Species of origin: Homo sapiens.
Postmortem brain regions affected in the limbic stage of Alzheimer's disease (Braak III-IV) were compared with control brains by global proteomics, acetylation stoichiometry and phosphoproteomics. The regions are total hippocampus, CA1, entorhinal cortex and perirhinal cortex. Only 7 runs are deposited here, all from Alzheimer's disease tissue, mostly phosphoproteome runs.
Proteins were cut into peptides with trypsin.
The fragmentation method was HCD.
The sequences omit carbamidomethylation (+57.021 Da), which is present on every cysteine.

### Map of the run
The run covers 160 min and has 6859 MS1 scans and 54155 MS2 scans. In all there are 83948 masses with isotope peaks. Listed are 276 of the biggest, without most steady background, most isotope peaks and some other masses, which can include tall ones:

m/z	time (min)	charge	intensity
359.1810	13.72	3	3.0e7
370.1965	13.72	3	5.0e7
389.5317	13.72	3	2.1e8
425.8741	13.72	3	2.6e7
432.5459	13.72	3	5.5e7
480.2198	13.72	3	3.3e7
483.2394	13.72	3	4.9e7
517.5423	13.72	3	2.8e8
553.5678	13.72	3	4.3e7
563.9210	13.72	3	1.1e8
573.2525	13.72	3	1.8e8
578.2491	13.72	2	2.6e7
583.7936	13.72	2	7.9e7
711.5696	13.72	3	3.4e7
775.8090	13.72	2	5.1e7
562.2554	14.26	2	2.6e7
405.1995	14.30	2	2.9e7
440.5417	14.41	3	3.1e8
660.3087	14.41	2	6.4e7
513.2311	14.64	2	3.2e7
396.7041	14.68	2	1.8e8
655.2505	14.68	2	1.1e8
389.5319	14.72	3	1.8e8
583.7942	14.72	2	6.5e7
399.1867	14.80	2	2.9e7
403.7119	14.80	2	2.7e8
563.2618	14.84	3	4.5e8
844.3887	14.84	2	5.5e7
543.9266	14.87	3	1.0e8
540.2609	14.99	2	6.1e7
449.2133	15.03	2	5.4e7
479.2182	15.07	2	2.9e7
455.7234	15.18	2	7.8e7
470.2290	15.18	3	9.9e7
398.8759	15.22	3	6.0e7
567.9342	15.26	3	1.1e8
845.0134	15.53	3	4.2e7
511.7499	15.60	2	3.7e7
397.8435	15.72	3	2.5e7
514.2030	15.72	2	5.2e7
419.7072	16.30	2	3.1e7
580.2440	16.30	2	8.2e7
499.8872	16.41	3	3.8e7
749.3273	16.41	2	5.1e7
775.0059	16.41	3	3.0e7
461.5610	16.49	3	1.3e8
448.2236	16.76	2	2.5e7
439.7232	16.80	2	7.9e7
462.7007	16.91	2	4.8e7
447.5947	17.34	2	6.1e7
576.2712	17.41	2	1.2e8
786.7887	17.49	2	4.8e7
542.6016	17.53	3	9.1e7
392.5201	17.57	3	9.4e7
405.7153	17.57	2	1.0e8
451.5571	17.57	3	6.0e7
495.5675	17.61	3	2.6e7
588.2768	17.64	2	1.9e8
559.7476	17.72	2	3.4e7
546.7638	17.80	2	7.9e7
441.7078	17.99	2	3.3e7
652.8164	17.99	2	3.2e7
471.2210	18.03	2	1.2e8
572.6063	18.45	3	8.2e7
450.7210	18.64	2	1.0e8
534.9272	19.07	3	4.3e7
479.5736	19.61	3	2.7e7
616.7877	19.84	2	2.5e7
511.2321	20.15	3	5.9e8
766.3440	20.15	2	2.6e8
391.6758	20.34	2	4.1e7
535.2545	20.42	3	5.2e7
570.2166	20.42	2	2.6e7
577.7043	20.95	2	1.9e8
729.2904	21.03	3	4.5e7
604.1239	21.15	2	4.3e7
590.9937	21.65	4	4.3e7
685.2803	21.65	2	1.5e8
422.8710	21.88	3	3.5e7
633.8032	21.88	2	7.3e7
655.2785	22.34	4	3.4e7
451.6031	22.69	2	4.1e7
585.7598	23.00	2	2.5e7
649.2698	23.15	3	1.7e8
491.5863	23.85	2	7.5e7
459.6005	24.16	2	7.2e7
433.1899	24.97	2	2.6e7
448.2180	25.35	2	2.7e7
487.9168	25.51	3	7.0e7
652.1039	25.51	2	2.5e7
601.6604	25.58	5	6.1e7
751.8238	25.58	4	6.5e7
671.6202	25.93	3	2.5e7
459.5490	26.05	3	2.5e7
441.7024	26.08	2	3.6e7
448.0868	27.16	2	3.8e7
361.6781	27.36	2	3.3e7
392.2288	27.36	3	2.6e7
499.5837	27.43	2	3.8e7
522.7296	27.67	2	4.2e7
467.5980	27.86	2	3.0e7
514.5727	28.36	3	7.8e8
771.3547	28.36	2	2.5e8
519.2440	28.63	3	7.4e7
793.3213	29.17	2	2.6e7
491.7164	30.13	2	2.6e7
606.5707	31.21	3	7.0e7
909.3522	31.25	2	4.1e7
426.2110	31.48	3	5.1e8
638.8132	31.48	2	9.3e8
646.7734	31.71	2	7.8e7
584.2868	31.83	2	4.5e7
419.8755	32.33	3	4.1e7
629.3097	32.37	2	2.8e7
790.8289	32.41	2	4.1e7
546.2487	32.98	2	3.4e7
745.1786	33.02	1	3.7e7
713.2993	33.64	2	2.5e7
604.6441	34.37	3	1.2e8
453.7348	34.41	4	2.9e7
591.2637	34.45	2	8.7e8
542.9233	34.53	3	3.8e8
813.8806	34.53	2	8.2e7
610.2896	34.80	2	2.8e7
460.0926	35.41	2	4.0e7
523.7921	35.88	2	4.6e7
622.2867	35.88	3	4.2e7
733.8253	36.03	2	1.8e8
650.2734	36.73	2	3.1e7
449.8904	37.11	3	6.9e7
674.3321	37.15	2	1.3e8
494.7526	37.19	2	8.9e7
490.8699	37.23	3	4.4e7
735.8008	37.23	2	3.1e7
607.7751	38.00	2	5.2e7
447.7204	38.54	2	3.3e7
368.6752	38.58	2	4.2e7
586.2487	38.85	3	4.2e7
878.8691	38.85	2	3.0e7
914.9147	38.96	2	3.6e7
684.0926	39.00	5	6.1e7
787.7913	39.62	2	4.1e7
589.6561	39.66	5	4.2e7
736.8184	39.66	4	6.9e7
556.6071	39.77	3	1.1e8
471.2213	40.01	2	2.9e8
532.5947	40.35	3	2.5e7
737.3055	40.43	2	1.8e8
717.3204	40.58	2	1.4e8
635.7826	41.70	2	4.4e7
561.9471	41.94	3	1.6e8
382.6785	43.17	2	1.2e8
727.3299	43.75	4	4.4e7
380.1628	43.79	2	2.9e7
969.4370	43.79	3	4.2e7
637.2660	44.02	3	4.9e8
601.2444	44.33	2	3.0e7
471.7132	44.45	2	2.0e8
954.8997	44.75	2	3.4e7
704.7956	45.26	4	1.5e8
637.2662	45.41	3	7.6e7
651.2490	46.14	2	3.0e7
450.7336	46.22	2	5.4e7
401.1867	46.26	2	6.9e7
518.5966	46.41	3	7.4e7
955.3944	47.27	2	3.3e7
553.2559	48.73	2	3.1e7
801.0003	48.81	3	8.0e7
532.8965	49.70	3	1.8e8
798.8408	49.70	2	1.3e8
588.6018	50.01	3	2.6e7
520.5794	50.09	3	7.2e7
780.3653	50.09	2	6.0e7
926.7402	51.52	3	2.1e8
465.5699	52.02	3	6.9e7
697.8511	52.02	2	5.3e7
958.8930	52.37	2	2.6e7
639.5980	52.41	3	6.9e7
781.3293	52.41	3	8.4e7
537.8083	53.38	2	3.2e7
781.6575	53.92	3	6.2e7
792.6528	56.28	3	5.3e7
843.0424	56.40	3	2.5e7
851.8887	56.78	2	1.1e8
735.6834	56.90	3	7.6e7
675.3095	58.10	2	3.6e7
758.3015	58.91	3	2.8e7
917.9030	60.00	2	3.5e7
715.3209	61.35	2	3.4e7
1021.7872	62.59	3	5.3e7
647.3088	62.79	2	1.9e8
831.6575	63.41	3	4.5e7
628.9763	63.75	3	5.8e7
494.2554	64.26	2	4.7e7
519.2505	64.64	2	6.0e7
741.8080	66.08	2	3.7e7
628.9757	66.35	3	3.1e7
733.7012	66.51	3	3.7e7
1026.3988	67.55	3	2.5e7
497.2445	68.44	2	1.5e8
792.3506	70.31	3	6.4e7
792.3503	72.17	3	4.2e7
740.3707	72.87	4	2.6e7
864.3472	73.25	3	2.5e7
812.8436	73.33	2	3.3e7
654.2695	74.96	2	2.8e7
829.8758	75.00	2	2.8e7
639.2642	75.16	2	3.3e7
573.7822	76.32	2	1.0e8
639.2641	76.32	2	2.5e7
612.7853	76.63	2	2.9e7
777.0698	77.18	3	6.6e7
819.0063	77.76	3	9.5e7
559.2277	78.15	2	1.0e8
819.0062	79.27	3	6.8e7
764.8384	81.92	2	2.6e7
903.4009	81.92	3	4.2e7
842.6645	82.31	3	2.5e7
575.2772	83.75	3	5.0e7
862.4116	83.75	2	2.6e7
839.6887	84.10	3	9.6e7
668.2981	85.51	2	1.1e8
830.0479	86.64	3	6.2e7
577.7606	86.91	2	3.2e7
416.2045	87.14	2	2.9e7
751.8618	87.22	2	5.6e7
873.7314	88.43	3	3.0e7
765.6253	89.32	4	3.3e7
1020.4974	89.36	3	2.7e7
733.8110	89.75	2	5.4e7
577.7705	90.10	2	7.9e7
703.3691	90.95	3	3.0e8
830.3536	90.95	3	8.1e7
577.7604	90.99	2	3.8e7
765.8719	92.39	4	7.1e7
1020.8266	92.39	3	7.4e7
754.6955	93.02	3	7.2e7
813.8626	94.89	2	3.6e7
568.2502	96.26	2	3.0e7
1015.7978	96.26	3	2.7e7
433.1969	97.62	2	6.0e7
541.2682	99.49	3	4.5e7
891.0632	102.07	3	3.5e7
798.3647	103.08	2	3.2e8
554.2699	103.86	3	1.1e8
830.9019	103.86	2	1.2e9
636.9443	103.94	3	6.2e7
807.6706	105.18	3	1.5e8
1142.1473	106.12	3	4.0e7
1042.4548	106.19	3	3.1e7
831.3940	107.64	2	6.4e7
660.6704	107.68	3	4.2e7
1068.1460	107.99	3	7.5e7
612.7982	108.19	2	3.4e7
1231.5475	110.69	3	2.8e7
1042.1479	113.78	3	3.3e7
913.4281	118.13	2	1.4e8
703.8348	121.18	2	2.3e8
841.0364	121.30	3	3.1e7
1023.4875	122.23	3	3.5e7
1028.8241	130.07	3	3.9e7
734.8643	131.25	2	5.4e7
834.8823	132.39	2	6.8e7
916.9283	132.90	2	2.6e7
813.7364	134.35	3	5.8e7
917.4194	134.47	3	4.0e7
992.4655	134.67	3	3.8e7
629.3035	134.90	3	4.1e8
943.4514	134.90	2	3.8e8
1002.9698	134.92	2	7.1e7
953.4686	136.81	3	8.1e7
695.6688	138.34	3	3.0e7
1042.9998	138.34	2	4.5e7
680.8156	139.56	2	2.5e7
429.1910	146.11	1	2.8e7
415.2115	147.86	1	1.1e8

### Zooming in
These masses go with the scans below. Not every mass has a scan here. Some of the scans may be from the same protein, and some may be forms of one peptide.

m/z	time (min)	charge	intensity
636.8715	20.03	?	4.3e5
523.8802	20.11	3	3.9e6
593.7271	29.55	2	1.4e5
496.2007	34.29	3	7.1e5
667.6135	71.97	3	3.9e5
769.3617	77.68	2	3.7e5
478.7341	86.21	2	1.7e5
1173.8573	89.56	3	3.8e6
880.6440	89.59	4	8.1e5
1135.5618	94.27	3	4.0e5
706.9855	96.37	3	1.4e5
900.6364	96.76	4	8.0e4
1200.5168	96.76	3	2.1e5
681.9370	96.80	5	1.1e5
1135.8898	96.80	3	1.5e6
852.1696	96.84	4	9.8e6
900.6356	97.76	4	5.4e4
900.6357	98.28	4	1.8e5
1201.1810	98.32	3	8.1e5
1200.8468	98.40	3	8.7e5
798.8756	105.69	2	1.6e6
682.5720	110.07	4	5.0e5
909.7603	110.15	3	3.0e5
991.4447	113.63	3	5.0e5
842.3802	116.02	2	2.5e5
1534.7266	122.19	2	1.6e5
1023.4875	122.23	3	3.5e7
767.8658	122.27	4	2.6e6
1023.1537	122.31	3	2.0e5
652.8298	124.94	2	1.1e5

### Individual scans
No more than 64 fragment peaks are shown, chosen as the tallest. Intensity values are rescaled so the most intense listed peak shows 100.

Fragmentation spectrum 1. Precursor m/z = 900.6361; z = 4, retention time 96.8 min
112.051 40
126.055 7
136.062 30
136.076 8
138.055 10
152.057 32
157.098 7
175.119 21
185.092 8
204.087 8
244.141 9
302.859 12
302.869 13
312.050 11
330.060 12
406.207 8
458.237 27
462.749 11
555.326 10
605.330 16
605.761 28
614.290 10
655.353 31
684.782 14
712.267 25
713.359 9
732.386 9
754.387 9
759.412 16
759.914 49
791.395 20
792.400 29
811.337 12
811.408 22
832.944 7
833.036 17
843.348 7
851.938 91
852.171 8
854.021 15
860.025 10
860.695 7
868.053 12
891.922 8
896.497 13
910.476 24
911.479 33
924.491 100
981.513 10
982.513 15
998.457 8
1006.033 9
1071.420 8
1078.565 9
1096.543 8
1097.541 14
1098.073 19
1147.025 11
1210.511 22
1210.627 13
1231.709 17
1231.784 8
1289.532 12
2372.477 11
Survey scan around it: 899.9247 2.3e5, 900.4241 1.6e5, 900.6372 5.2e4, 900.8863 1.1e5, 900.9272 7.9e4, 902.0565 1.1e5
Fragment annotation:
mz,ion
175.119,y1 +R
458.237,y4 +PGE
712.267,y6 +SS[Phospho]
811.337,y7 +V
1210.511,y12
605.761,y12^2
754.387,b8
811.408,b9 +G
406.207,b9^2
924.491,b10 +L
462.749,b10^2
1078.565,b12 +PG
614.290,y6-H3PO4
713.359,y7-H3PO4
1289.532,y27-H3PO4^2
896.497,a10
Possible identities: {"SAGRPDAVGLPGPGGSEDTASDVS[Phospho]EPSGSAVSS[Phospho]PGER": "20%", "SAGRPDAVGLPGPGGSEDTAS[Phospho]DVSEPSGSAVSS[Phospho]PGER": "20%", "SAGRPDAVGLPGPGGS[Phospho]EDTASDVSEPSGSAVSS[Phospho]PGER": "15%", "SAGRPDAVGLPGPGGSEDT[Phospho]ASDVSEPSGSAVSS[Phospho]PGER": "10%"}
The site of the modification is ambiguous.

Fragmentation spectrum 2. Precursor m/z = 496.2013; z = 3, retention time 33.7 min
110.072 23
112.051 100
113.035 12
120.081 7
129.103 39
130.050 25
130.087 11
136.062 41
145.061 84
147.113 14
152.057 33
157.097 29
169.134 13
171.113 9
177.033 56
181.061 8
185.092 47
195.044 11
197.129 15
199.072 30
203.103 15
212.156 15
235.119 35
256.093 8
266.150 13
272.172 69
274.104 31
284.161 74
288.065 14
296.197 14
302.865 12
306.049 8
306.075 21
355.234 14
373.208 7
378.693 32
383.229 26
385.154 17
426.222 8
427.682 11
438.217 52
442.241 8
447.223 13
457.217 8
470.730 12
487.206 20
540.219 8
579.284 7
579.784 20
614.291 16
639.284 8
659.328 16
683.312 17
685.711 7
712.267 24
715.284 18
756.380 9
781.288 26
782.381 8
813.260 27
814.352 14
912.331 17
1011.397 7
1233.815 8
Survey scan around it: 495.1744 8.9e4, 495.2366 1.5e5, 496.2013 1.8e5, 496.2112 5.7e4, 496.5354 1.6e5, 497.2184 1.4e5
Fragment annotation: no assignments
Possible identities: no peptide assigned

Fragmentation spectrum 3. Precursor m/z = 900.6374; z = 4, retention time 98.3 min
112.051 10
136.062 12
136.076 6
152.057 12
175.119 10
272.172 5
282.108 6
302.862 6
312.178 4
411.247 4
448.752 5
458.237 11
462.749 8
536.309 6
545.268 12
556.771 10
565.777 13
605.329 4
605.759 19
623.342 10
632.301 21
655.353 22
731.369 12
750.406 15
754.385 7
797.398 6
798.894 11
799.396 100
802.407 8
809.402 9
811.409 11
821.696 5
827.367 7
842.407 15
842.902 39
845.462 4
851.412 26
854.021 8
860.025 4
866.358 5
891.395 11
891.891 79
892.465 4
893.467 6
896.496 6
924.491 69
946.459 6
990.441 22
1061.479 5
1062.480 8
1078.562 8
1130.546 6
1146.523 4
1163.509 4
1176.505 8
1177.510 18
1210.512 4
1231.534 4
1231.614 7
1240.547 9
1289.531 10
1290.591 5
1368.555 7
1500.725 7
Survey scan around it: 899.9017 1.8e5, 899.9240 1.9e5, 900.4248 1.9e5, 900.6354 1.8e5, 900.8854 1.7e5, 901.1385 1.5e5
Fragment annotation:
mz,ion
175.119,y1 +R
458.237,y4 +PGE
545.268,y5 +S
632.301,y6 +S
731.369,y7 +V
802.407,y8 +A
946.459,y10 +GS
1130.546,y12 +PS
565.777,y12^2
754.385,b8
811.409,b9 +G
924.491,b10 +L
462.749,b10^2
1078.562,b12 +PG
556.771,y12-H2O^2
1289.531,y27-H3PO4^2
896.496,a10
Possible identities: {"SAGRPDAVGLPGPGGSEDTAS[Phospho]DVS[Phospho]EPSGSAVSSPGER": "10%", "SAGRPDAVGLPGPGGS[Phospho]EDTASDVS[Phospho]EPSGSAVSSPGER": "10%", "SAGRPDAVGLPGPGGS[Phospho]EDTAS[Phospho]DVSEPSGSAVSSPGER": "10%", "SAGRPDAVGLPGPGGSEDTASDVS[Phospho]EPS[Phospho]GSAVSSPGER": "10%"}
The site of the modification is ambiguous.

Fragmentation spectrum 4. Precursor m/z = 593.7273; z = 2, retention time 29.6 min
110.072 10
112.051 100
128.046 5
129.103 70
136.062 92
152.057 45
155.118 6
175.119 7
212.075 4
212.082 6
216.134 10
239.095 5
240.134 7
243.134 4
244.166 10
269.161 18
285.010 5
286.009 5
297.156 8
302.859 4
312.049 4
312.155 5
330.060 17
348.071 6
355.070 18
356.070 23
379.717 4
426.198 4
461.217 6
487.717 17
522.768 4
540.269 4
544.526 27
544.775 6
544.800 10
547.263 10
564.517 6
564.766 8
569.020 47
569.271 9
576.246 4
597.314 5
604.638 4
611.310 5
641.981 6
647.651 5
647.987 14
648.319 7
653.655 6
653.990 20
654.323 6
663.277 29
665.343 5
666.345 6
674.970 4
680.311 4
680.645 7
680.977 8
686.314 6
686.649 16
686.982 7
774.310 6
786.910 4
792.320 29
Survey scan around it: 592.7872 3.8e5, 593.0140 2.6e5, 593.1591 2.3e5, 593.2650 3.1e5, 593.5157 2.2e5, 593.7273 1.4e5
Fragment annotation:
mz,ion
244.166,y2 +PK
461.217,y4 +GC
576.246,y5 +D
663.277,y6 +S
792.320,y7 +E
129.103,y1-H2O
774.310,y7-H2O
487.717,y9-H3PO4^2
297.156,b4-H3PO4
426.198,b5-H3PO4
Possible identities: {"GGS[Phospho]LESDGCPK": "90%"}

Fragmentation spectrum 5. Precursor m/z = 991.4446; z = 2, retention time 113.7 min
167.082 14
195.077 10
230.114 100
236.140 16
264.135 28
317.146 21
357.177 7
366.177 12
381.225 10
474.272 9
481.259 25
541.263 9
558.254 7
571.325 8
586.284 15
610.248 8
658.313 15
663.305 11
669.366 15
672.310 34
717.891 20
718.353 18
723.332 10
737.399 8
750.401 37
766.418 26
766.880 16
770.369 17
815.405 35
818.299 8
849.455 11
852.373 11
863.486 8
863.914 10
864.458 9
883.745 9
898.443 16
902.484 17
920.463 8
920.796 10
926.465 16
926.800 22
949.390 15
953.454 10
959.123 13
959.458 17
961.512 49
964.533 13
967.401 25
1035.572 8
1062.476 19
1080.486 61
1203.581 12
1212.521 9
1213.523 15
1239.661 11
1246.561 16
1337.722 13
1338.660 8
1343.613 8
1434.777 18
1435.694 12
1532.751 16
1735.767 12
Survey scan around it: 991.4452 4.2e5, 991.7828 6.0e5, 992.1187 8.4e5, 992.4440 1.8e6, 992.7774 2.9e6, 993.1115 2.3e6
Fragment annotation:
mz,ion
230.114,y2 +PN
317.146,y3 +S
586.284,y6 +PTA
770.369,y8 +PS
1212.521,b11
Possible identities: {"TPSPPEEPS[Phospho]PLPSPTASPN": "20%", "TPS[Phospho]PPEEPSPLPSPTASPN": "20%", "T[Phospho]PSPPEEPSPLPSPTASPN": "20%"}
The site of the modification is ambiguous.

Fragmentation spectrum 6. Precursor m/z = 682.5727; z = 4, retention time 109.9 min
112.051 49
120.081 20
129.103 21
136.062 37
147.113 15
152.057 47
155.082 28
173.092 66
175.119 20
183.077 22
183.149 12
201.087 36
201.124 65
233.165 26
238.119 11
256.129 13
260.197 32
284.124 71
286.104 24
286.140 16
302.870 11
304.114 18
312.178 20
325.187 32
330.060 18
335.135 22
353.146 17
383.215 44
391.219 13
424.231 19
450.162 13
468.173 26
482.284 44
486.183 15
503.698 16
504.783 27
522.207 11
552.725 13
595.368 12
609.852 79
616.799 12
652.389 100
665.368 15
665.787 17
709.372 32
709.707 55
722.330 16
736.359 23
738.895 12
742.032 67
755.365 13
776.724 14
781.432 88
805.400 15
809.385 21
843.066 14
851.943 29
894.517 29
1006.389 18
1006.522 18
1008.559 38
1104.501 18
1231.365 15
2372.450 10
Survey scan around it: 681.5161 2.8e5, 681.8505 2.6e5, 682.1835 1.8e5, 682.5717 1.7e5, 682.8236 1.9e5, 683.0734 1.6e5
Fragment annotation:
mz,ion
175.119,y1 +R
312.178,y2 +H
383.215,y3 +A
482.284,y4 +V
595.368,y5 +L
652.389,y6 +G
781.432,y7 +E
391.219,y7^2
894.517,y8 +L
1008.559,y9 +N
504.783,y9^2
609.852,y11^2 +PL
738.895,y13^2 +EE
851.943,y15^2 +PE
742.032,y19^3
809.385,y21^3 +SD
843.066,y22^3 +T
201.087,b2 +EA
665.368,y12-H2O^2
183.077,b2-H2O
284.124,b3-H2O
486.183,b5-H2O
552.725,b10-H2O^2
173.092,a2
286.104,internal TSD-H2O
304.114,internal TSD
325.187,internal PLN
522.207,internal PSRT[Phospho]
Possible identities: {"EATSDPSRT[Phospho]PEEEPLNLEGLVAHR": "35%", "EATS[Phospho]DPSRTPEEEPLNLEGLVAHR": "25%", "EATSDPS[Phospho]RTPEEEPLNLEGLVAHR": "20%", "EAT[Phospho]SDPSRTPEEEPLNLEGLVAHR": "15%"}
The site of the modification is ambiguous.

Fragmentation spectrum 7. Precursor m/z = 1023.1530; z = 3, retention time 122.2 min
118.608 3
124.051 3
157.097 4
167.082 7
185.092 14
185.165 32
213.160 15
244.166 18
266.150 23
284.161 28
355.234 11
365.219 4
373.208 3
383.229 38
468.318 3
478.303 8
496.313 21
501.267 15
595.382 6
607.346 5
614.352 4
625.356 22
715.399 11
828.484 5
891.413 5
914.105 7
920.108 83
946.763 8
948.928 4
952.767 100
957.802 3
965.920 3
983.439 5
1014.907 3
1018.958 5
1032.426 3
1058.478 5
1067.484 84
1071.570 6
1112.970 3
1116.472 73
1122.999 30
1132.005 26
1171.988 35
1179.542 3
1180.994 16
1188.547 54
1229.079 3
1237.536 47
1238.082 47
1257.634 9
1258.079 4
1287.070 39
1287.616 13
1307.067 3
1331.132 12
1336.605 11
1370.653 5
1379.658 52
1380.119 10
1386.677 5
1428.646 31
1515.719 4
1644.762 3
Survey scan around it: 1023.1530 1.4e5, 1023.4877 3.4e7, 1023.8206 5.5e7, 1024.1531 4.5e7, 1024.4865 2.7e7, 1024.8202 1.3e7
Fragment annotation:
mz,ion
244.166,y2 +PK
373.208,y3 +E
501.267,y5 +GA
614.352,y6 +I
715.399,y7 +T
828.484,y8 +I
1071.570,y10 +NE
1257.634,y12 +GE
1386.677,y13 +E
1515.719,y14 +E
1644.762,y15 +E
891.413,y16^2 +H
213.160,b2 +VI
496.313,b5 +PSV
595.382,b6 +V
1171.988,y21-NH3^2
478.303,b5-H2O
185.165,a2
468.318,a5
Possible identities: {"VIPSVVIEPAS[Phospho]NHEEEGENEITIGAEPK": "99%"}

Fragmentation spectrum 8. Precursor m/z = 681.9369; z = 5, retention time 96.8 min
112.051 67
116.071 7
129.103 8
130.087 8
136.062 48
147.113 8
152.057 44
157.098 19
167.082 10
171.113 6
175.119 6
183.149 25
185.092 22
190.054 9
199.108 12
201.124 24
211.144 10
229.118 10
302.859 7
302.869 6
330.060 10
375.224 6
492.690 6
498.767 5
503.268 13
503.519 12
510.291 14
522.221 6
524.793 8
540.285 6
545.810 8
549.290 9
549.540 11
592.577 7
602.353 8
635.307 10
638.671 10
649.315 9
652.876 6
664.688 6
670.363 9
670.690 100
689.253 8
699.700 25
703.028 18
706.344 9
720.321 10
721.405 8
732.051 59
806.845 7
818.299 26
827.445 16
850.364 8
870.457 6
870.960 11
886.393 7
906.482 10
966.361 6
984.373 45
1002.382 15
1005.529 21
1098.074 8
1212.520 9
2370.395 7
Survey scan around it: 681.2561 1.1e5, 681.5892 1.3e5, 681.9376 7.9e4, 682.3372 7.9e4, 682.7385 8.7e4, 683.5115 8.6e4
Fragment annotation:
mz,ion
175.119,y1 +R
510.291,y10^2
545.810,y11^2 +A
602.353,y12^2 +L
652.876,y13^2 +T
721.405,y14^2 +H
827.445,y16^2 +PN[Deamidated]
870.960,y17^2 +S
906.482,y18^2 +A
1005.529,y20^2 +PT
670.690,y20^3
699.700,y21^3 +S
732.051,y22^3 +P
199.108,b2 +TP
689.253,b6
818.299,b7 +E
1002.382,b9 +PS
1212.520,b11 +PL
720.321,b7-H3PO4
984.373,b9-H2O
171.113,a2
157.098,internal PS-CO
167.082,internal PS-H2O
183.149,internal PL-CO
185.092,internal PS
211.144,internal PL
Possible identities: {"TPS[Phospho]PPEEPSPLPSPTASPN[Deamidated]HTLAPASPAPARPR": "90%"}

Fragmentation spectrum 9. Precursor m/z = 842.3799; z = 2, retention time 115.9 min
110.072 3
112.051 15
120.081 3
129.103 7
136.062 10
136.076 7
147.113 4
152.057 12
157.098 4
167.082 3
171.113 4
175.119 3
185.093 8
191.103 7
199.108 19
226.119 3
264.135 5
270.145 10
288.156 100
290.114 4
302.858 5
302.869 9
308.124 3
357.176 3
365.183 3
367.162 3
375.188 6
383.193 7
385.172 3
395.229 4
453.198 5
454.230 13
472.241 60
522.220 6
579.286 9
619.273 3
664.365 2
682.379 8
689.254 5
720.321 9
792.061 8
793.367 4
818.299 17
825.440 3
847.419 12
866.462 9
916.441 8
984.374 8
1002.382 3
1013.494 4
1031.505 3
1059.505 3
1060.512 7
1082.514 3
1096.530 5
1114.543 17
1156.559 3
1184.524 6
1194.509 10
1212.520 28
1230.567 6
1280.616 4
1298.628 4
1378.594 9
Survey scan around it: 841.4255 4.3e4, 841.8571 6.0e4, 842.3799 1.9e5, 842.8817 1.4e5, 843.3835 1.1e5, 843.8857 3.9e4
Relative to scan 8, this peptide measures about 1721.90 Da lighter. Shared peaks include scan 8's b2, b6, b7, b9 and b11.
Fragment annotation:
mz,ion
191.103,y2 +TA
288.156,y3 +P
375.188,y4 +S
472.241,y5 +P
682.379,y7 +PL
866.462,y9 +PS
199.108,b2 +TP
689.254,b6
818.299,b7 +E
1002.382,b9 +PS
1212.520,b11 +PL
270.145,y3-H2O
357.176,y4-H2O
454.230,y5-H2O
664.365,y7-H2O
365.183,b4-H3PO4
720.321,b7-H3PO4
984.374,b9-H2O
1114.543,b11-H3PO4
1194.509,b11-H2O
1298.628,b13-H3PO4
1378.594,b13-H2O
171.113,a2
1184.524,a11
157.098,internal PS-CO
167.082,internal PS-H2O
185.093,internal PS
383.193,internal PSPT
395.229,internal PSPL
453.198,internal PPEE
Possible identities: {"TPS[Phospho]PPEEPSPLPSPTA": "95%"}

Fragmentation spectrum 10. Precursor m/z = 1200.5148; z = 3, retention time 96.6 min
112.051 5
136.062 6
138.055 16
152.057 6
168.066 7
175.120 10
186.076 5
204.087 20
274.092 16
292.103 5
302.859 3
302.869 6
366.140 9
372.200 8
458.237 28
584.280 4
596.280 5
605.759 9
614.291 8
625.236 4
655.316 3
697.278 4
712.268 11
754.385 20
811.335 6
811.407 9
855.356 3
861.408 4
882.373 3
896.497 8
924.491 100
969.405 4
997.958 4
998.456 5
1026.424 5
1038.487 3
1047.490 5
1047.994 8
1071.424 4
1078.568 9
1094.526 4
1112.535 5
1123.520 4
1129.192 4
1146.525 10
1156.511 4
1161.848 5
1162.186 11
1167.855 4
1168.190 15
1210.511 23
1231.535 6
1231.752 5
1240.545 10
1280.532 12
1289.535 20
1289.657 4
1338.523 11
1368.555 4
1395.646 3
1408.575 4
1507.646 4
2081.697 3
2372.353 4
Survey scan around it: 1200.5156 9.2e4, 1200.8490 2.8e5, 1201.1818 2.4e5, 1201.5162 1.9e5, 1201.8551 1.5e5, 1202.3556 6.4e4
Fragment annotation:
mz,ion
175.120,y1 +R
458.237,y4 +PGE
625.236,y5 +S[Phospho]
712.268,y6 +S
811.335,y7 +V
882.373,y8 +A
969.405,y9 +S
1026.424,y10 +G
1210.511,y12 +PS
605.759,y12^2
1338.523,y27^2
372.200,b4
584.280,b6 +PD
655.316,b7 +A
754.385,b8 +V
811.407,b9 +G
924.491,b10 +L
1078.568,b12 +PG
1289.657,b15 +PGG
861.408,b19^2
997.958,b22^2 +ASD
1047.490,b23^2 +V
614.291,y6-H3PO4
1112.535,y12-H3PO4
1408.575,y14-H3PO4
1507.646,y15-H3PO4
855.356,y17-H3PO4^2
1289.535,y27-H3PO4^2
1038.487,b23-H2O^2
1146.525,b25-H3PO4^2
1395.646,b31-H3PO4^2
896.497,a10
1167.855,precursor-H3PO4^3
998.456,b22^2 isotope
1047.994,b23^2 isotope
1168.190,precursor-H3PO4^3 isotope
Possible identities: {"SAGRPDAVGLPGPGGSEDTASDVS[Phospho]EPSGSAVSS[Phospho]PGER": "95%"}

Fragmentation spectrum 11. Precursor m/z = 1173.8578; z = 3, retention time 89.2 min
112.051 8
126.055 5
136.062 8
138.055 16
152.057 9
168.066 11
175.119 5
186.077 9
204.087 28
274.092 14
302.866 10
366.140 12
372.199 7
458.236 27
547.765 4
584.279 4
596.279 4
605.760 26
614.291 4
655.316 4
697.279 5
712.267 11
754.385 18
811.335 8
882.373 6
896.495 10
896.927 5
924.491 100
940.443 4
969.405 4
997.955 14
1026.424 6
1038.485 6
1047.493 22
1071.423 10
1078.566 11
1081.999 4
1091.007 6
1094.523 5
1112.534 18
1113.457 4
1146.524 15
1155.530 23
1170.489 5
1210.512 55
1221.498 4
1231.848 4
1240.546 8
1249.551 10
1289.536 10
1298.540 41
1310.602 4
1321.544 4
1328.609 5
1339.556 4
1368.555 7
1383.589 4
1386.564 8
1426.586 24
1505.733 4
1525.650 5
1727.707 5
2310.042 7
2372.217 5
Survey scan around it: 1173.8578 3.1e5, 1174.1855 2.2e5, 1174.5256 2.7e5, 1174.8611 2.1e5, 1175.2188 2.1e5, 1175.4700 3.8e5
Compared with scan 10, this peptide measures about 79.97 Da lighter. Recurring here: that scan's y4, y6, y7, y8, y9, y10, y12 and y12^2. Shifted by that mass, divided by the ion's charge: scan 10's y27^2 to 1298.540.
Fragment annotation:
mz,ion
175.119,y1 +R
458.236,y4 +PGE
712.267,y6 +SS[Phospho]
811.335,y7 +V
882.373,y8 +A
969.405,y9 +S
1026.424,y10 +G
1113.457,y11 +S
1210.512,y12 +P
605.760,y12^2
1339.556,y13 +E
1426.586,y14 +S
1525.650,y15 +V
1727.707,y17 +SD
1221.498,y25^2
1298.540,y27^2 +PG
1383.589,y29^2 +GL
372.199,b4
584.279,b6 +PD
655.316,b7 +A
754.385,b8 +V
924.491,b10 +GL
1078.566,b12 +PG
1505.733,b17
896.927,b20^2 +DTA
940.443,b21^2 +S
997.955,b22^2 +D
1047.493,b23^2 +V
1091.007,b24^2 +S
2310.042,b25 +E
1155.530,b25^2
614.291,y6-H3PO4
1112.534,y12-H3PO4
1321.544,y13-H2O
1328.609,y14-H3PO4
1249.551,y27-H3PO4^2
1289.536,y27-H2O^2
1038.485,b23-H2O^2
1081.999,b24-H2O^2
1146.524,b25-H2O^2
1310.602,b29-H2O^2
896.495,a10
Possible identities: {"SAGRPDAVGLPGPGGSEDTASDVSEPSGSAVSS[Phospho]PGER": "85%", "SAGRPDAVGLPGPGGSEDTASDVSEPSGSAVS[Phospho]SPGER": "15%"}
The site of the modification is ambiguous.

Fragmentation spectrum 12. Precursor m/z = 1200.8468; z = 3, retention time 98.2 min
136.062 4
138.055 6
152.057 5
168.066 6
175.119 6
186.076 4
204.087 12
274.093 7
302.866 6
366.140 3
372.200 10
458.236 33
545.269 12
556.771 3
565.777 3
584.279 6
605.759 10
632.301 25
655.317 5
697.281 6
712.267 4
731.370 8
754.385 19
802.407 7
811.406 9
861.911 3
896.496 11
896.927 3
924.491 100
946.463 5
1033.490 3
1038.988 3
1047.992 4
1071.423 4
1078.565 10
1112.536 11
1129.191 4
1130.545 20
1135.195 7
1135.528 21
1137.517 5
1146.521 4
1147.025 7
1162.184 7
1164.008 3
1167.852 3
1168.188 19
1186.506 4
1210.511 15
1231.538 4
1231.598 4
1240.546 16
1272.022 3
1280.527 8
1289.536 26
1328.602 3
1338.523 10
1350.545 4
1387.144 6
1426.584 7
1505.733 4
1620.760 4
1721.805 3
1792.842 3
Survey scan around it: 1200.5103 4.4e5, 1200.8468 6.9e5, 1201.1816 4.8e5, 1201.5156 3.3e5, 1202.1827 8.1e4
Fragment annotation:
mz,ion
175.119,y1 +R
458.236,y4 +PGE
545.269,y5 +S
632.301,y6 +S
731.370,y7 +V
802.407,y8 +A
946.463,y10 +GS
1033.490,y11 +S
1130.545,y12 +P
565.777,y12^2
1426.584,y14 +S[Phospho]E
1338.523,y27^2
372.200,b4
584.279,b6 +PD
655.317,b7 +A
754.385,b8 +V
811.406,b9 +G
924.491,b10 +L
1078.565,b12 +PG
1505.733,b17
1620.760,b18 +D
1721.805,b19 +T
1792.842,b20 +A
896.927,b20^2
1112.536,y12-H2O
556.771,y12-H2O^2
1328.602,y14-H3PO4
1289.536,y27-H3PO4^2
1186.506,b25-H3PO4^2
896.496,a10
1167.852,precursor-H3PO4^3
1168.188,precursor-H3PO4^3 isotope
Possible identities: {"SAGRPDAVGLPGPGGSEDTAS[Phospho]DVS[Phospho]EPSGSAVSSPGER isolated at M+1": "50%", "SAGRPDAVGLPGPGGSEDTAS[Phospho]DVSEPS[Phospho]GSAVSSPGER isolated at M+1": "45%"}
The site of the modification is ambiguous.

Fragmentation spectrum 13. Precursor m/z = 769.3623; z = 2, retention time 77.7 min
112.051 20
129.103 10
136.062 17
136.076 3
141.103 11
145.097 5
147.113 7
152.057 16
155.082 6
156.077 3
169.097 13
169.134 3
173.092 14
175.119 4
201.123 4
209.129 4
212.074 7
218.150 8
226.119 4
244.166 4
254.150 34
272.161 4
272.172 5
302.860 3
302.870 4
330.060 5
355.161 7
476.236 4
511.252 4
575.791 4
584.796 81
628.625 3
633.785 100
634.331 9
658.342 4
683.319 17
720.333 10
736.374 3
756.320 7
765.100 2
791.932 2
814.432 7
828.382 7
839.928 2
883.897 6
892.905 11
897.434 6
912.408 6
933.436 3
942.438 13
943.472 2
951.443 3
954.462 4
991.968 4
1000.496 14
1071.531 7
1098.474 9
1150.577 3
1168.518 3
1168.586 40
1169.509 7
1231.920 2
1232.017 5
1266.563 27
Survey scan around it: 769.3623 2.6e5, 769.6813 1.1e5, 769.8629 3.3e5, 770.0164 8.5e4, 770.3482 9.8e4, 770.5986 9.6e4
Fragment annotation:
mz,ion
147.113,y1 +K
218.150,y2 +A
476.236,y4 +EE
756.320,y6 +S[Phospho]L
912.408,y8 +GV
1098.474,y10 +GE
1169.509,y11 +A
1266.563,y12 +P
633.785,y12^2
683.319,y13^2 +V
173.092,b2 +AT
272.161,b3 +V
129.103,y1-H2O
201.123,y2-NH3
658.342,y6-H3PO4
814.432,y8-H3PO4
943.472,y9-H3PO4
1000.496,y10-H3PO4
1071.531,y11-H3PO4
1168.586,y12-H3PO4
584.796,y12-H3PO4^2
634.331,y13-H3PO4^2
155.082,b2-H2O
254.150,b3-H2O
145.097,a2
244.166,a3
141.103,internal PA-CO
169.097,internal PA
226.119,internal PAG
355.161,internal PAGE
511.252,internal PAGEGV
Possible identities: {"ATVPAGEGVS[Phospho]LEEAK": "99%"}

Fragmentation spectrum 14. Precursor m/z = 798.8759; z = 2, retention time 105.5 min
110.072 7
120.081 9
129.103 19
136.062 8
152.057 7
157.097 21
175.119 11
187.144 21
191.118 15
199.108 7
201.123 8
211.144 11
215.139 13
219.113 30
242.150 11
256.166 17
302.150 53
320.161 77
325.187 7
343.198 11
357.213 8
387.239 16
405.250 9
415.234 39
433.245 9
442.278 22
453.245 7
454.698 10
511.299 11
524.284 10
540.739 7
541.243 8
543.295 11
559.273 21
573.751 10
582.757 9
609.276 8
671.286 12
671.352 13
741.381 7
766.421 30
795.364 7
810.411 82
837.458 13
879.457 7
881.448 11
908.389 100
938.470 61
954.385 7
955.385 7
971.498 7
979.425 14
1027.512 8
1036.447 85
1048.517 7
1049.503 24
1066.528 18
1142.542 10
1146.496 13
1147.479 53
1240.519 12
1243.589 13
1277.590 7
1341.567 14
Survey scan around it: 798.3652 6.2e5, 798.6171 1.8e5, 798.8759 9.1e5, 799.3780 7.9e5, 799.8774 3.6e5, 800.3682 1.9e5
Fragment annotation:
mz,ion
175.119,y1 +R
442.278,y4 +GPL
609.276,y5 +S[Phospho]
908.389,y8 +PSD
454.698,y8^2
979.425,y9 +A
1036.447,y10 +G
582.757,y11^2 +Q
1277.590,y12 +I
219.113,b2 +AF
320.161,b3 +T
433.245,b4 +I
511.299,y5-H3PO4
810.411,y8-H3PO4
881.448,y9-H3PO4
938.470,y10-H3PO4
1066.528,y11-H3PO4
1146.496,y11-H2O
1147.479,y11-NH3
573.751,y11-H2O^2
302.150,b3-H2O
415.234,b4-H2O
543.295,b5-H2O
671.352,b7-H2O
191.118,a2
405.250,a4
187.144,internal TI-CO
211.144,internal PL
215.139,internal TI
242.150,internal IQ
325.187,internal TIQ-H2O
343.198,internal TIQ
120.081,immonium F
Possible identities: {"AFTIQGAPSDS[Phospho]GPLR": "99%"}

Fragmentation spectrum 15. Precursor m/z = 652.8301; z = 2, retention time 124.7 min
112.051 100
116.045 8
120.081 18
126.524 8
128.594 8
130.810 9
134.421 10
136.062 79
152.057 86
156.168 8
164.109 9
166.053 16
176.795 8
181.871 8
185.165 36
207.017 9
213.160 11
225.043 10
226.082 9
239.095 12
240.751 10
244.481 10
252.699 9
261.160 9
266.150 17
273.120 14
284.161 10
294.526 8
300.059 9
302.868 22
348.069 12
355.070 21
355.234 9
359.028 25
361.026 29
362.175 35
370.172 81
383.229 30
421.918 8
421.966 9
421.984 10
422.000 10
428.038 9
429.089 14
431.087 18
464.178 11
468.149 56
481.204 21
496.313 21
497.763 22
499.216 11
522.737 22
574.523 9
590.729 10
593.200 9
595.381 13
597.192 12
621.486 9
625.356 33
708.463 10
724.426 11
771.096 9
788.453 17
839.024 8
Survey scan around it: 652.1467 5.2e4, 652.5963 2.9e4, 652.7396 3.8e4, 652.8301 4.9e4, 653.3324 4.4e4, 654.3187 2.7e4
Compared with scan 7, this peptide measures about 1762.79 Da lighter. Recurring here: scan 7's b2, b5 and b6.
Fragment annotation:
mz,ion
300.059,y2 +S[Phospho]N
468.149,y4 +PA
597.192,y5 +E
213.160,b2 +VI
496.313,b5 +PSV
595.381,b6 +V
708.463,b7 +I
273.120,y3-H3PO4
370.172,y4-H3PO4
499.216,y5-H3PO4
185.165,a2
266.150,internal PSV-H2O
284.161,internal PSV
383.229,internal PSVV
625.356,internal PSVVIE
Possible identities: {"VIPSVVIEPAS[Phospho]N": "99%"}

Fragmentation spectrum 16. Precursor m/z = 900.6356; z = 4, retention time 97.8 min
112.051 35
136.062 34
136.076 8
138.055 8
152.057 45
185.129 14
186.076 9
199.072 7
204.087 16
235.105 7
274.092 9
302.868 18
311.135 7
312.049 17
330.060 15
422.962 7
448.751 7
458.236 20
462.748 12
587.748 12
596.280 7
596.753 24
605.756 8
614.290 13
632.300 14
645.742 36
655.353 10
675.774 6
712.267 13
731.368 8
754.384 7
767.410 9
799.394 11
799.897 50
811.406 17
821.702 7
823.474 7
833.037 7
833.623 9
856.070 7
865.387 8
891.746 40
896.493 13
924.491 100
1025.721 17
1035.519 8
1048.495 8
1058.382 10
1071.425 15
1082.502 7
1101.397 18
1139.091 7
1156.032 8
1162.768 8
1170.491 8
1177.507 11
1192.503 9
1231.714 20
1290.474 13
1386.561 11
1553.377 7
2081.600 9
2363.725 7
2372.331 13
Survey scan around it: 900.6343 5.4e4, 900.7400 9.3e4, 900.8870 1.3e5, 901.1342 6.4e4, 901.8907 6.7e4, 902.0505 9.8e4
Fragment annotation:
mz,ion
458.236,y4
632.300,y6 +SS
731.368,y7 +V
1290.474,y12
645.742,y12^2
754.384,b8
811.406,b9 +G
924.491,b10 +L
462.748,b10^2
614.290,y6-H2O
1192.503,y12-H3PO4
596.753,y12-H3PO4^2
1386.561,y28-NH3^2
1082.502,b24-NH3^2
896.493,a10
Possible identities: {"SAGRPDAVGLPGPGGSEDTASDVSEPS[Phospho]GS[Phospho]AVSSPGER": "25%", "SAGRPDAVGLPGPGGSEDTASDVSEPSGS[Phospho]AVSS[Phospho]PGER": "15%", "SAGRPDAVGLPGPGGSEDTASDVSEPS[Phospho]GSAVSS[Phospho]PGER": "5%", "SAGRPDAVGLPGPGGSEDTASDVSEPSGS[Phospho]AVS[Phospho]SPGER": "5%"}
The site of the modification is ambiguous.

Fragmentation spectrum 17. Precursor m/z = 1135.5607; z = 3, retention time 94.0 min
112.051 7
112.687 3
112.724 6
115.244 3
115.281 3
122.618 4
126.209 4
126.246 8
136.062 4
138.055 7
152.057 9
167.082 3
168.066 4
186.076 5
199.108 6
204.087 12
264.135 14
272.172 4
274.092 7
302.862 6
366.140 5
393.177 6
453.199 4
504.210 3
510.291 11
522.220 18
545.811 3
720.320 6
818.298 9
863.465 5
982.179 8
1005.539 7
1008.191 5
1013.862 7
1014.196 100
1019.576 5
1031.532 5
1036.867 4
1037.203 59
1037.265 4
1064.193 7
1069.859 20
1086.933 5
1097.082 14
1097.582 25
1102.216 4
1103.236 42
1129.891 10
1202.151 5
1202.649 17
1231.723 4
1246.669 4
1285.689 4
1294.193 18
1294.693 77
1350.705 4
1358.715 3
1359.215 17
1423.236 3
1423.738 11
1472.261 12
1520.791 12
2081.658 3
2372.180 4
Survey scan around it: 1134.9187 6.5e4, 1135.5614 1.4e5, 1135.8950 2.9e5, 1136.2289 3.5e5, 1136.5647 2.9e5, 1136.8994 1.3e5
Against scan 8, the neutral mass is about 0.99 Da lighter. Recurring here: that scan's b2, b7, y10^2 and y11^2.
Fragment annotation:
mz,ion
272.172,y2 +PR
1019.576,y10
510.291,y10^2
545.811,y11^2 +A
1097.082,y22^2
1202.151,y24^2 +PL
1294.193,y26^2 +PS
1358.715,y27^2 +E
1423.236,y28^2 +E
1013.862,y30^3 +PP
199.108,b2 +TP
818.298,b7
1285.689,y26-NH3^2
720.320,b7-H3PO4
1129.891,precursor-NH3^3
1097.582,y22^2 isotope
Possible identities: {"TPS[Phospho]PPEEPSPLPSPTASPNHTLAPASPAPARPR": "85%"}

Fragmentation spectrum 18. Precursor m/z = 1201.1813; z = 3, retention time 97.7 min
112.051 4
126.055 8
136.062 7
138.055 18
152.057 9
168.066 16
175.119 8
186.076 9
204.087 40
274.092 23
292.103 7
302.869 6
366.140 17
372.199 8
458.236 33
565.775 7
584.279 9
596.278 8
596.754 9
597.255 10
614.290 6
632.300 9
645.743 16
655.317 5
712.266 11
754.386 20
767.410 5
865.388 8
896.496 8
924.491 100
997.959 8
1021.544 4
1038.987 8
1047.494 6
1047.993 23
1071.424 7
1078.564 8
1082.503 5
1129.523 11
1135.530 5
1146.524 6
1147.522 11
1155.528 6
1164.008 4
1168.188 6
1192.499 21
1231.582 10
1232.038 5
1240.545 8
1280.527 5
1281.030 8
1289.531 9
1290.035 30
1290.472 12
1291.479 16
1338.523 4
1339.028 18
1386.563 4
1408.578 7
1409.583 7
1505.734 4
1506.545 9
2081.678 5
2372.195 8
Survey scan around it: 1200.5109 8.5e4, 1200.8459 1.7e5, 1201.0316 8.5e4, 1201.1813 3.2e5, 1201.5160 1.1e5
Fragment annotation:
mz,ion
175.119,y1 +R
458.236,y4 +PGE
712.266,y6 +SS[Phospho]
1290.472,y12
645.743,y12^2
1506.545,y14 +SE
1338.523,y27^2
372.199,b4
584.279,b6 +PD
655.317,b7 +A
754.386,b8 +V
924.491,b10 +GL
1021.544,b11 +P
1078.564,b12 +G
1505.734,b17
997.959,b22^2
1047.494,b23^2 +V
1155.528,b25^2 +SE
614.290,y6-H3PO4
1192.499,y12-H3PO4
596.754,y12-H3PO4^2
1408.578,y14-H3PO4
1289.531,y27-H3PO4^2
1038.987,b23-NH3^2
1082.503,b24-NH3^2
1146.524,b25-H2O^2
896.496,a10
597.255,y12-H3PO4^2 isotope
1047.993,b23^2 isotope
1290.035,y27-H3PO4^2 isotope
1291.479,y12 isotope
1339.028,y27^2 isotope
1409.583,y14-H3PO4 isotope
Possible identities: {"SAGRPDAVGLPGPGGSEDTASDVSEPSGS[Phospho]AVSS[Phospho]PGER isolated at M+2": "45%", "SAGRPDAVGLPGPGGSEDTASDVSEPS[Phospho]GSAVSS[Phospho]PGER isolated at M+2": "20%", "SAGRPDAVGLPGPGGSEDTASDVSEPSGS[Phospho]AVS[Phospho]SPGER isolated at M+2": "15%", "SAGRPDAVGLPGPGGSEDTASDVSEPS[Phospho]GSAVS[Phospho]SPGER isolated at M+2": "5%"}
The site of the modification is ambiguous.

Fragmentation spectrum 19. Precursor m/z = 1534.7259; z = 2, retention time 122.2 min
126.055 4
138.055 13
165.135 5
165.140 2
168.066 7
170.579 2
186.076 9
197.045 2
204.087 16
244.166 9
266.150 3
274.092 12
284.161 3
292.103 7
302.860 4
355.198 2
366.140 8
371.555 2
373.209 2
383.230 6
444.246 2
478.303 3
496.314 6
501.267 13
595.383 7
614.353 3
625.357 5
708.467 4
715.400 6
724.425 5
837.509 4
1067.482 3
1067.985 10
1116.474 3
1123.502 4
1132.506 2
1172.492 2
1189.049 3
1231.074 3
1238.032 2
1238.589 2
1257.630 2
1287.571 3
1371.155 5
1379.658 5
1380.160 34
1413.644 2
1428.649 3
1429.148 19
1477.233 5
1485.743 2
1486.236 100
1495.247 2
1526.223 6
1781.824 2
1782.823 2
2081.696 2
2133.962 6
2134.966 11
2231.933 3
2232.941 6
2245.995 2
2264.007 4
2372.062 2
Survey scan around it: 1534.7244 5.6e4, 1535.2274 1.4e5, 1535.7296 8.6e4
Against scan 7, this peptide measures about 1.00 Da heavier. The peaks in common include scan 7's b5, b6, y2, y3, y5, y6, y7 and y12.
Fragment annotation:
mz,ion
244.166,y2 +PK
373.209,y3 +E
444.246,y4 +A
501.267,y5 +G
614.353,y6 +I
715.400,y7 +T
1257.630,y12
1781.824,y16
2231.933,y20
1116.474,y20^2
1428.649,y26^2
496.314,b5
595.383,b6 +V
708.467,b7 +I
837.509,b8 +E
355.198,y3-H2O
2133.962,y20-H3PO4
1067.482,y20-H3PO4^2
1379.658,y26-H3PO4^2
478.303,b5-H2O
1485.743,precursor-H3PO4^2
1526.223,precursor-NH3^2
266.150,internal PSV-H2O
284.161,internal PSV
383.230,internal PSVV
625.357,internal PSVVIE
1782.823,y16 isotope
2134.966,y20-H3PO4 isotope
2232.941,y20 isotope
Possible identities: {"VIPSVVIEPAS[Phospho]N[Deamidated]HEEEGENEITIGAEPK": "90%"}

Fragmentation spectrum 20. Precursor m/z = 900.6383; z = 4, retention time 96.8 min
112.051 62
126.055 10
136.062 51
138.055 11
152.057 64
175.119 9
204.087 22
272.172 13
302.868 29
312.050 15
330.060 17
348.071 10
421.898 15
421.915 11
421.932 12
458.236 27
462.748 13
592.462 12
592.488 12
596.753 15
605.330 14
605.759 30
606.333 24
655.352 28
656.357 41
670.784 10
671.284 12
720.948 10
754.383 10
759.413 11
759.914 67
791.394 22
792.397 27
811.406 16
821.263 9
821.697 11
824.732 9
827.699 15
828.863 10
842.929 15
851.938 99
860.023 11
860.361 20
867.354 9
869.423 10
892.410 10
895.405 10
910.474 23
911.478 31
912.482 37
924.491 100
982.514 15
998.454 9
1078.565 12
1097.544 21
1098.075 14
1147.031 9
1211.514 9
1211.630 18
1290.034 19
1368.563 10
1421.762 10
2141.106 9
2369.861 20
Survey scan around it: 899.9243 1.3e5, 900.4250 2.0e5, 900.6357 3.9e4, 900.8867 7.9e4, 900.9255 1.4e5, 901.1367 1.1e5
Fragment annotation:
mz,ion
175.119,y1 +R
458.236,y4 +PGE
754.383,b8
811.406,b9 +G
924.491,b10 +L
462.748,b10^2
1078.565,b12 +PG
596.753,y12-H3PO4^2
Possible identities: {"SAGRPDAVGLPGPGGSEDTASDVSEPSGS[Phospho]AVSS[Phospho]PGER": "10%", "SAGRPDAVGLPGPGGSEDTASDVSEPS[Phospho]GSAVSS[Phospho]PGER": "10%", "SAGRPDAVGLPGPGGSEDTASDVSEPSGSAVS[Phospho]S[Phospho]PGER": "10%"}
The site of the modification is ambiguous.

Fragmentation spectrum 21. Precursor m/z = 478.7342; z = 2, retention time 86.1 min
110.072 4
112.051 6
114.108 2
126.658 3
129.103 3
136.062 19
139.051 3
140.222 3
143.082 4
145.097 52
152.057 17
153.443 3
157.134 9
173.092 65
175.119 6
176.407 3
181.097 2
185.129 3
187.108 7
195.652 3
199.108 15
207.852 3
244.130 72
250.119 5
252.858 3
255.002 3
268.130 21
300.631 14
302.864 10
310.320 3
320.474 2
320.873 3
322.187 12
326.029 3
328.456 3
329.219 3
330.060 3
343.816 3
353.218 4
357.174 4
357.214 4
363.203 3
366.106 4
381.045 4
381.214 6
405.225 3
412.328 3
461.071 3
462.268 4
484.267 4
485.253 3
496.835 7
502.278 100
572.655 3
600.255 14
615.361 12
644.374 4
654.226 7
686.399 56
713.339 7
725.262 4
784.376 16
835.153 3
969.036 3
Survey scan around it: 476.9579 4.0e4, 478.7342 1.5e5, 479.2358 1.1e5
Fragment annotation:
mz,ion
175.119,y1 +R
322.187,y2 +F
600.255,y4 +PT[Phospho]
300.631,y4^2
713.339,y5 +L
357.174,y5^2
784.376,y6 +A
173.092,b2 +TA
244.130,b3 +A
357.214,b4 +L
405.225,y3-H3PO4
502.278,y4-H3PO4
615.361,y5-H3PO4
686.399,y6-H3PO4
145.097,a2
329.219,a4
143.082,internal AA
157.134,internal AL-CO
185.129,internal AL
353.218,internal AALP
Possible identities: {"TAALPT[Phospho]FR": "99%"}

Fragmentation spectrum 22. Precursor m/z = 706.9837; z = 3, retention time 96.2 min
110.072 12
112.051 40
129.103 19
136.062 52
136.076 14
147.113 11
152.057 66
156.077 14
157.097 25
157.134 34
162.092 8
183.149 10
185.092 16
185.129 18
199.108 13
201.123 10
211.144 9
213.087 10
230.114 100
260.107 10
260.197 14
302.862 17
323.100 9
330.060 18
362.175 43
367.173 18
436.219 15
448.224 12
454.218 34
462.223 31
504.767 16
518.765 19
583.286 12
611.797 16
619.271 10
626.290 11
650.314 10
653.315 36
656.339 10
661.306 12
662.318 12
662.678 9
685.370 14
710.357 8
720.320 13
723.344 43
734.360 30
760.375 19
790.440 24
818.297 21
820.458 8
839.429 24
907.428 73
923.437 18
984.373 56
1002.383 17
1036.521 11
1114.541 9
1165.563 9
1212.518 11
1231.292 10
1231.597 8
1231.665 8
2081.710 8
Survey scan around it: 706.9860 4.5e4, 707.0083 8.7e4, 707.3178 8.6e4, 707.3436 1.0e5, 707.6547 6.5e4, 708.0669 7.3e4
Compared with scan 9, the neutral mass is about 435.18 Da heavier. Shared peaks include that scan's b2, b7, b9 and b11. Moved by the same mass: scan 9's y2 to 626.290 (y6 here), y3 to 723.344 (y7 here), y5 to 907.428 (y9 here).
Fragment annotation:
mz,ion
156.077,y1 +H
367.173,y3 +PN
626.290,y6 +TAS
723.344,y7 +P
362.175,y7^2
907.428,y9 +PS
454.218,y9^2
199.108,b2 +TP
818.297,b7
1002.383,b9 +PS
1212.518,b11 +PL
720.320,b7-H3PO4
984.373,b9-H2O
1114.541,b11-H3PO4
110.072,immonium H
Possible identities: {"TPS[Phospho]PPEEPSPLPSPTASPNH": "85%", "T[Phospho]PSPPEEPSPLPSPTASPNH": "5%"}
The site of the modification is ambiguous.

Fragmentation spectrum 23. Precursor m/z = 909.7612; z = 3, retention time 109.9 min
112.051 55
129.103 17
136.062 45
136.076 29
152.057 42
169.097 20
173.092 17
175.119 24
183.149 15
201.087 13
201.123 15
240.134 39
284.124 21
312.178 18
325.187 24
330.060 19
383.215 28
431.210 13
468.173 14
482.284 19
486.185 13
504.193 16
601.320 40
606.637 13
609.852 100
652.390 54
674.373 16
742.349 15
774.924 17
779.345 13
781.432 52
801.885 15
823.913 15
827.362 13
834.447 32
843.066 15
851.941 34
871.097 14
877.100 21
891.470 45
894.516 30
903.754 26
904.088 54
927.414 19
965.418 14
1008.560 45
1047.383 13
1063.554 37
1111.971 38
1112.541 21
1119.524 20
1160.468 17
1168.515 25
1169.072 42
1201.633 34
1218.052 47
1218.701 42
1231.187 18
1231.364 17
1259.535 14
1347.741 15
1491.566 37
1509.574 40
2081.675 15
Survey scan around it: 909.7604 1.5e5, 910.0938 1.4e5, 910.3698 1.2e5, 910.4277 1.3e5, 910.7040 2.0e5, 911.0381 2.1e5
Fragment annotation:
mz,ion
175.119,y1 +R
312.178,y2 +H
383.215,y3 +A
482.284,y4 +V
652.390,y6 +GL
781.432,y7 +E
894.516,y8 +L
1008.560,y9 +N
1218.701,y11 +PL
609.852,y11^2
1347.741,y12 +E
674.373,y12^2
851.941,y15^2 +PEE
1112.541,y19^2
843.066,y22^3 +TSD
201.087,b2 +EA
504.193,b5 +TSD
1509.574,b13
1063.554,y19-H3PO4^2
284.124,b3-H2O
486.185,b5-H2O
927.414,b9-H3PO4
1491.566,b13-H2O
965.418,b17-NH3^2
173.092,a2
877.100,precursor-H3PO4^3
903.754,precursor-H2O^3
904.088,precursor-NH3^3
325.187,internal PLN
Possible identities: {"EATSDPSRT[Phospho]PEEEPLNLEGLVAHR": "75%", "EATSDPS[Phospho]RTPEEEPLNLEGLVAHR": "25%"}
The site of the modification is ambiguous.

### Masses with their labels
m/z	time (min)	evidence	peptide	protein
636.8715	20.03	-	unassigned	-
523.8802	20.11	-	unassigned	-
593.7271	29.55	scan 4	GGS[Phospho]LESDGCPK	MECP2
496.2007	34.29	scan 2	unassigned	-
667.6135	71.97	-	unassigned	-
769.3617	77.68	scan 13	ATVPAGEGVS[Phospho]LEEAK	AMPH
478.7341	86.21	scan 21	TAALPT[Phospho]FR	TMEM30A (or a close relative)
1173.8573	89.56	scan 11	SAGRPDAVGLPGPGGSEDTASDVSEPSGSAVSS[Phospho]PGER (site uncertain)	CRMP1
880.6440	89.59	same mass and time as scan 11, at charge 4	SAGRPDAVGLPGPGGSEDTASDVSEPSGSAVSS[Phospho]PGER (site uncertain)	CRMP1
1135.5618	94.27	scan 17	TPS[Phospho]PPEEPSPLPSPTASPNHTLAPASPAPARPR	AMPH
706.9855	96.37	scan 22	TPS[Phospho]PPEEPSPLPSPTASPNH (site uncertain)	AMPH
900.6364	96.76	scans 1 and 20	SAGRPDAVGLPGPGGSEDTASDVS[Phospho]EPSGSAVSS[Phospho]PGER (only a guess)	CRMP1, if the peptide is right
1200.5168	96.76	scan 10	SAGRPDAVGLPGPGGSEDTASDVS[Phospho]EPSGSAVSS[Phospho]PGER	CRMP1
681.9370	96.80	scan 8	TPS[Phospho]PPEEPSPLPSPTASPN[Deamidated]HTLAPASPAPARPR	AMPH
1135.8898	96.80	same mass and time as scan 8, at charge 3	TPS[Phospho]PPEEPSPLPSPTASPN[Deamidated]HTLAPASPAPARPR	AMPH
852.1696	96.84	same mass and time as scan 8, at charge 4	TPS[Phospho]PPEEPSPLPSPTASPN[Deamidated]HTLAPASPAPARPR	AMPH
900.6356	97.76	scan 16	SAGRPDAVGLPGPGGSEDTASDVSEPS[Phospho]GS[Phospho]AVSSPGER (only a guess)	CRMP1, if the peptide is right
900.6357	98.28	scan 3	SAGRPDAVGLPGPGGSEDTAS[Phospho]DVS[Phospho]EPSGSAVSSPGER (only a guess)	CRMP1, if the peptide is right
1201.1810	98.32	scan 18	SAGRPDAVGLPGPGGSEDTASDVSEPSGS[Phospho]AVSS[Phospho]PGER isolated at M+2 (site uncertain)	CRMP1
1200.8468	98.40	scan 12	SAGRPDAVGLPGPGGSEDTAS[Phospho]DVS[Phospho]EPSGSAVSSPGER isolated at M+1 (site uncertain)	CRMP1
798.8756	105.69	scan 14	AFTIQGAPSDS[Phospho]GPLR	AMPH
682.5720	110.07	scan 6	EATSDPSRT[Phospho]PEEEPLNLEGLVAHR (site uncertain)	TNS1
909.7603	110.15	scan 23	EATSDPSRT[Phospho]PEEEPLNLEGLVAHR (site uncertain)	TNS1
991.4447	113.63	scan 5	TPSPPEEPS[Phospho]PLPSPTASPN (only a guess)	AMPH, if the peptide is right
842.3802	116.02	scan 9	TPS[Phospho]PPEEPSPLPSPTA	AMPH
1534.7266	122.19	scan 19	VIPSVVIEPAS[Phospho]N[Deamidated]HEEEGENEITIGAEPK	AMPH
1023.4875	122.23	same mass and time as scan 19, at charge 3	VIPSVVIEPAS[Phospho]N[Deamidated]HEEEGENEITIGAEPK	AMPH
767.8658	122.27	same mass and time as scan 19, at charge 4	VIPSVVIEPAS[Phospho]N[Deamidated]HEEEGENEITIGAEPK	AMPH
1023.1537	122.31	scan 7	VIPSVVIEPAS[Phospho]NHEEEGENEITIGAEPK	AMPH
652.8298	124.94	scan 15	VIPSVVIEPAS[Phospho]N	AMPH

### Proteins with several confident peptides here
- Scans 7, 8, 9, 13, 14, 15, 17, 19 and 22: 7 peptides of Amphiphysin (AMPH, P49418). These scans cover residues 242-256, 260-292, 497-511 and 539-566 of its 695 residues. Scan 5 may belong here too.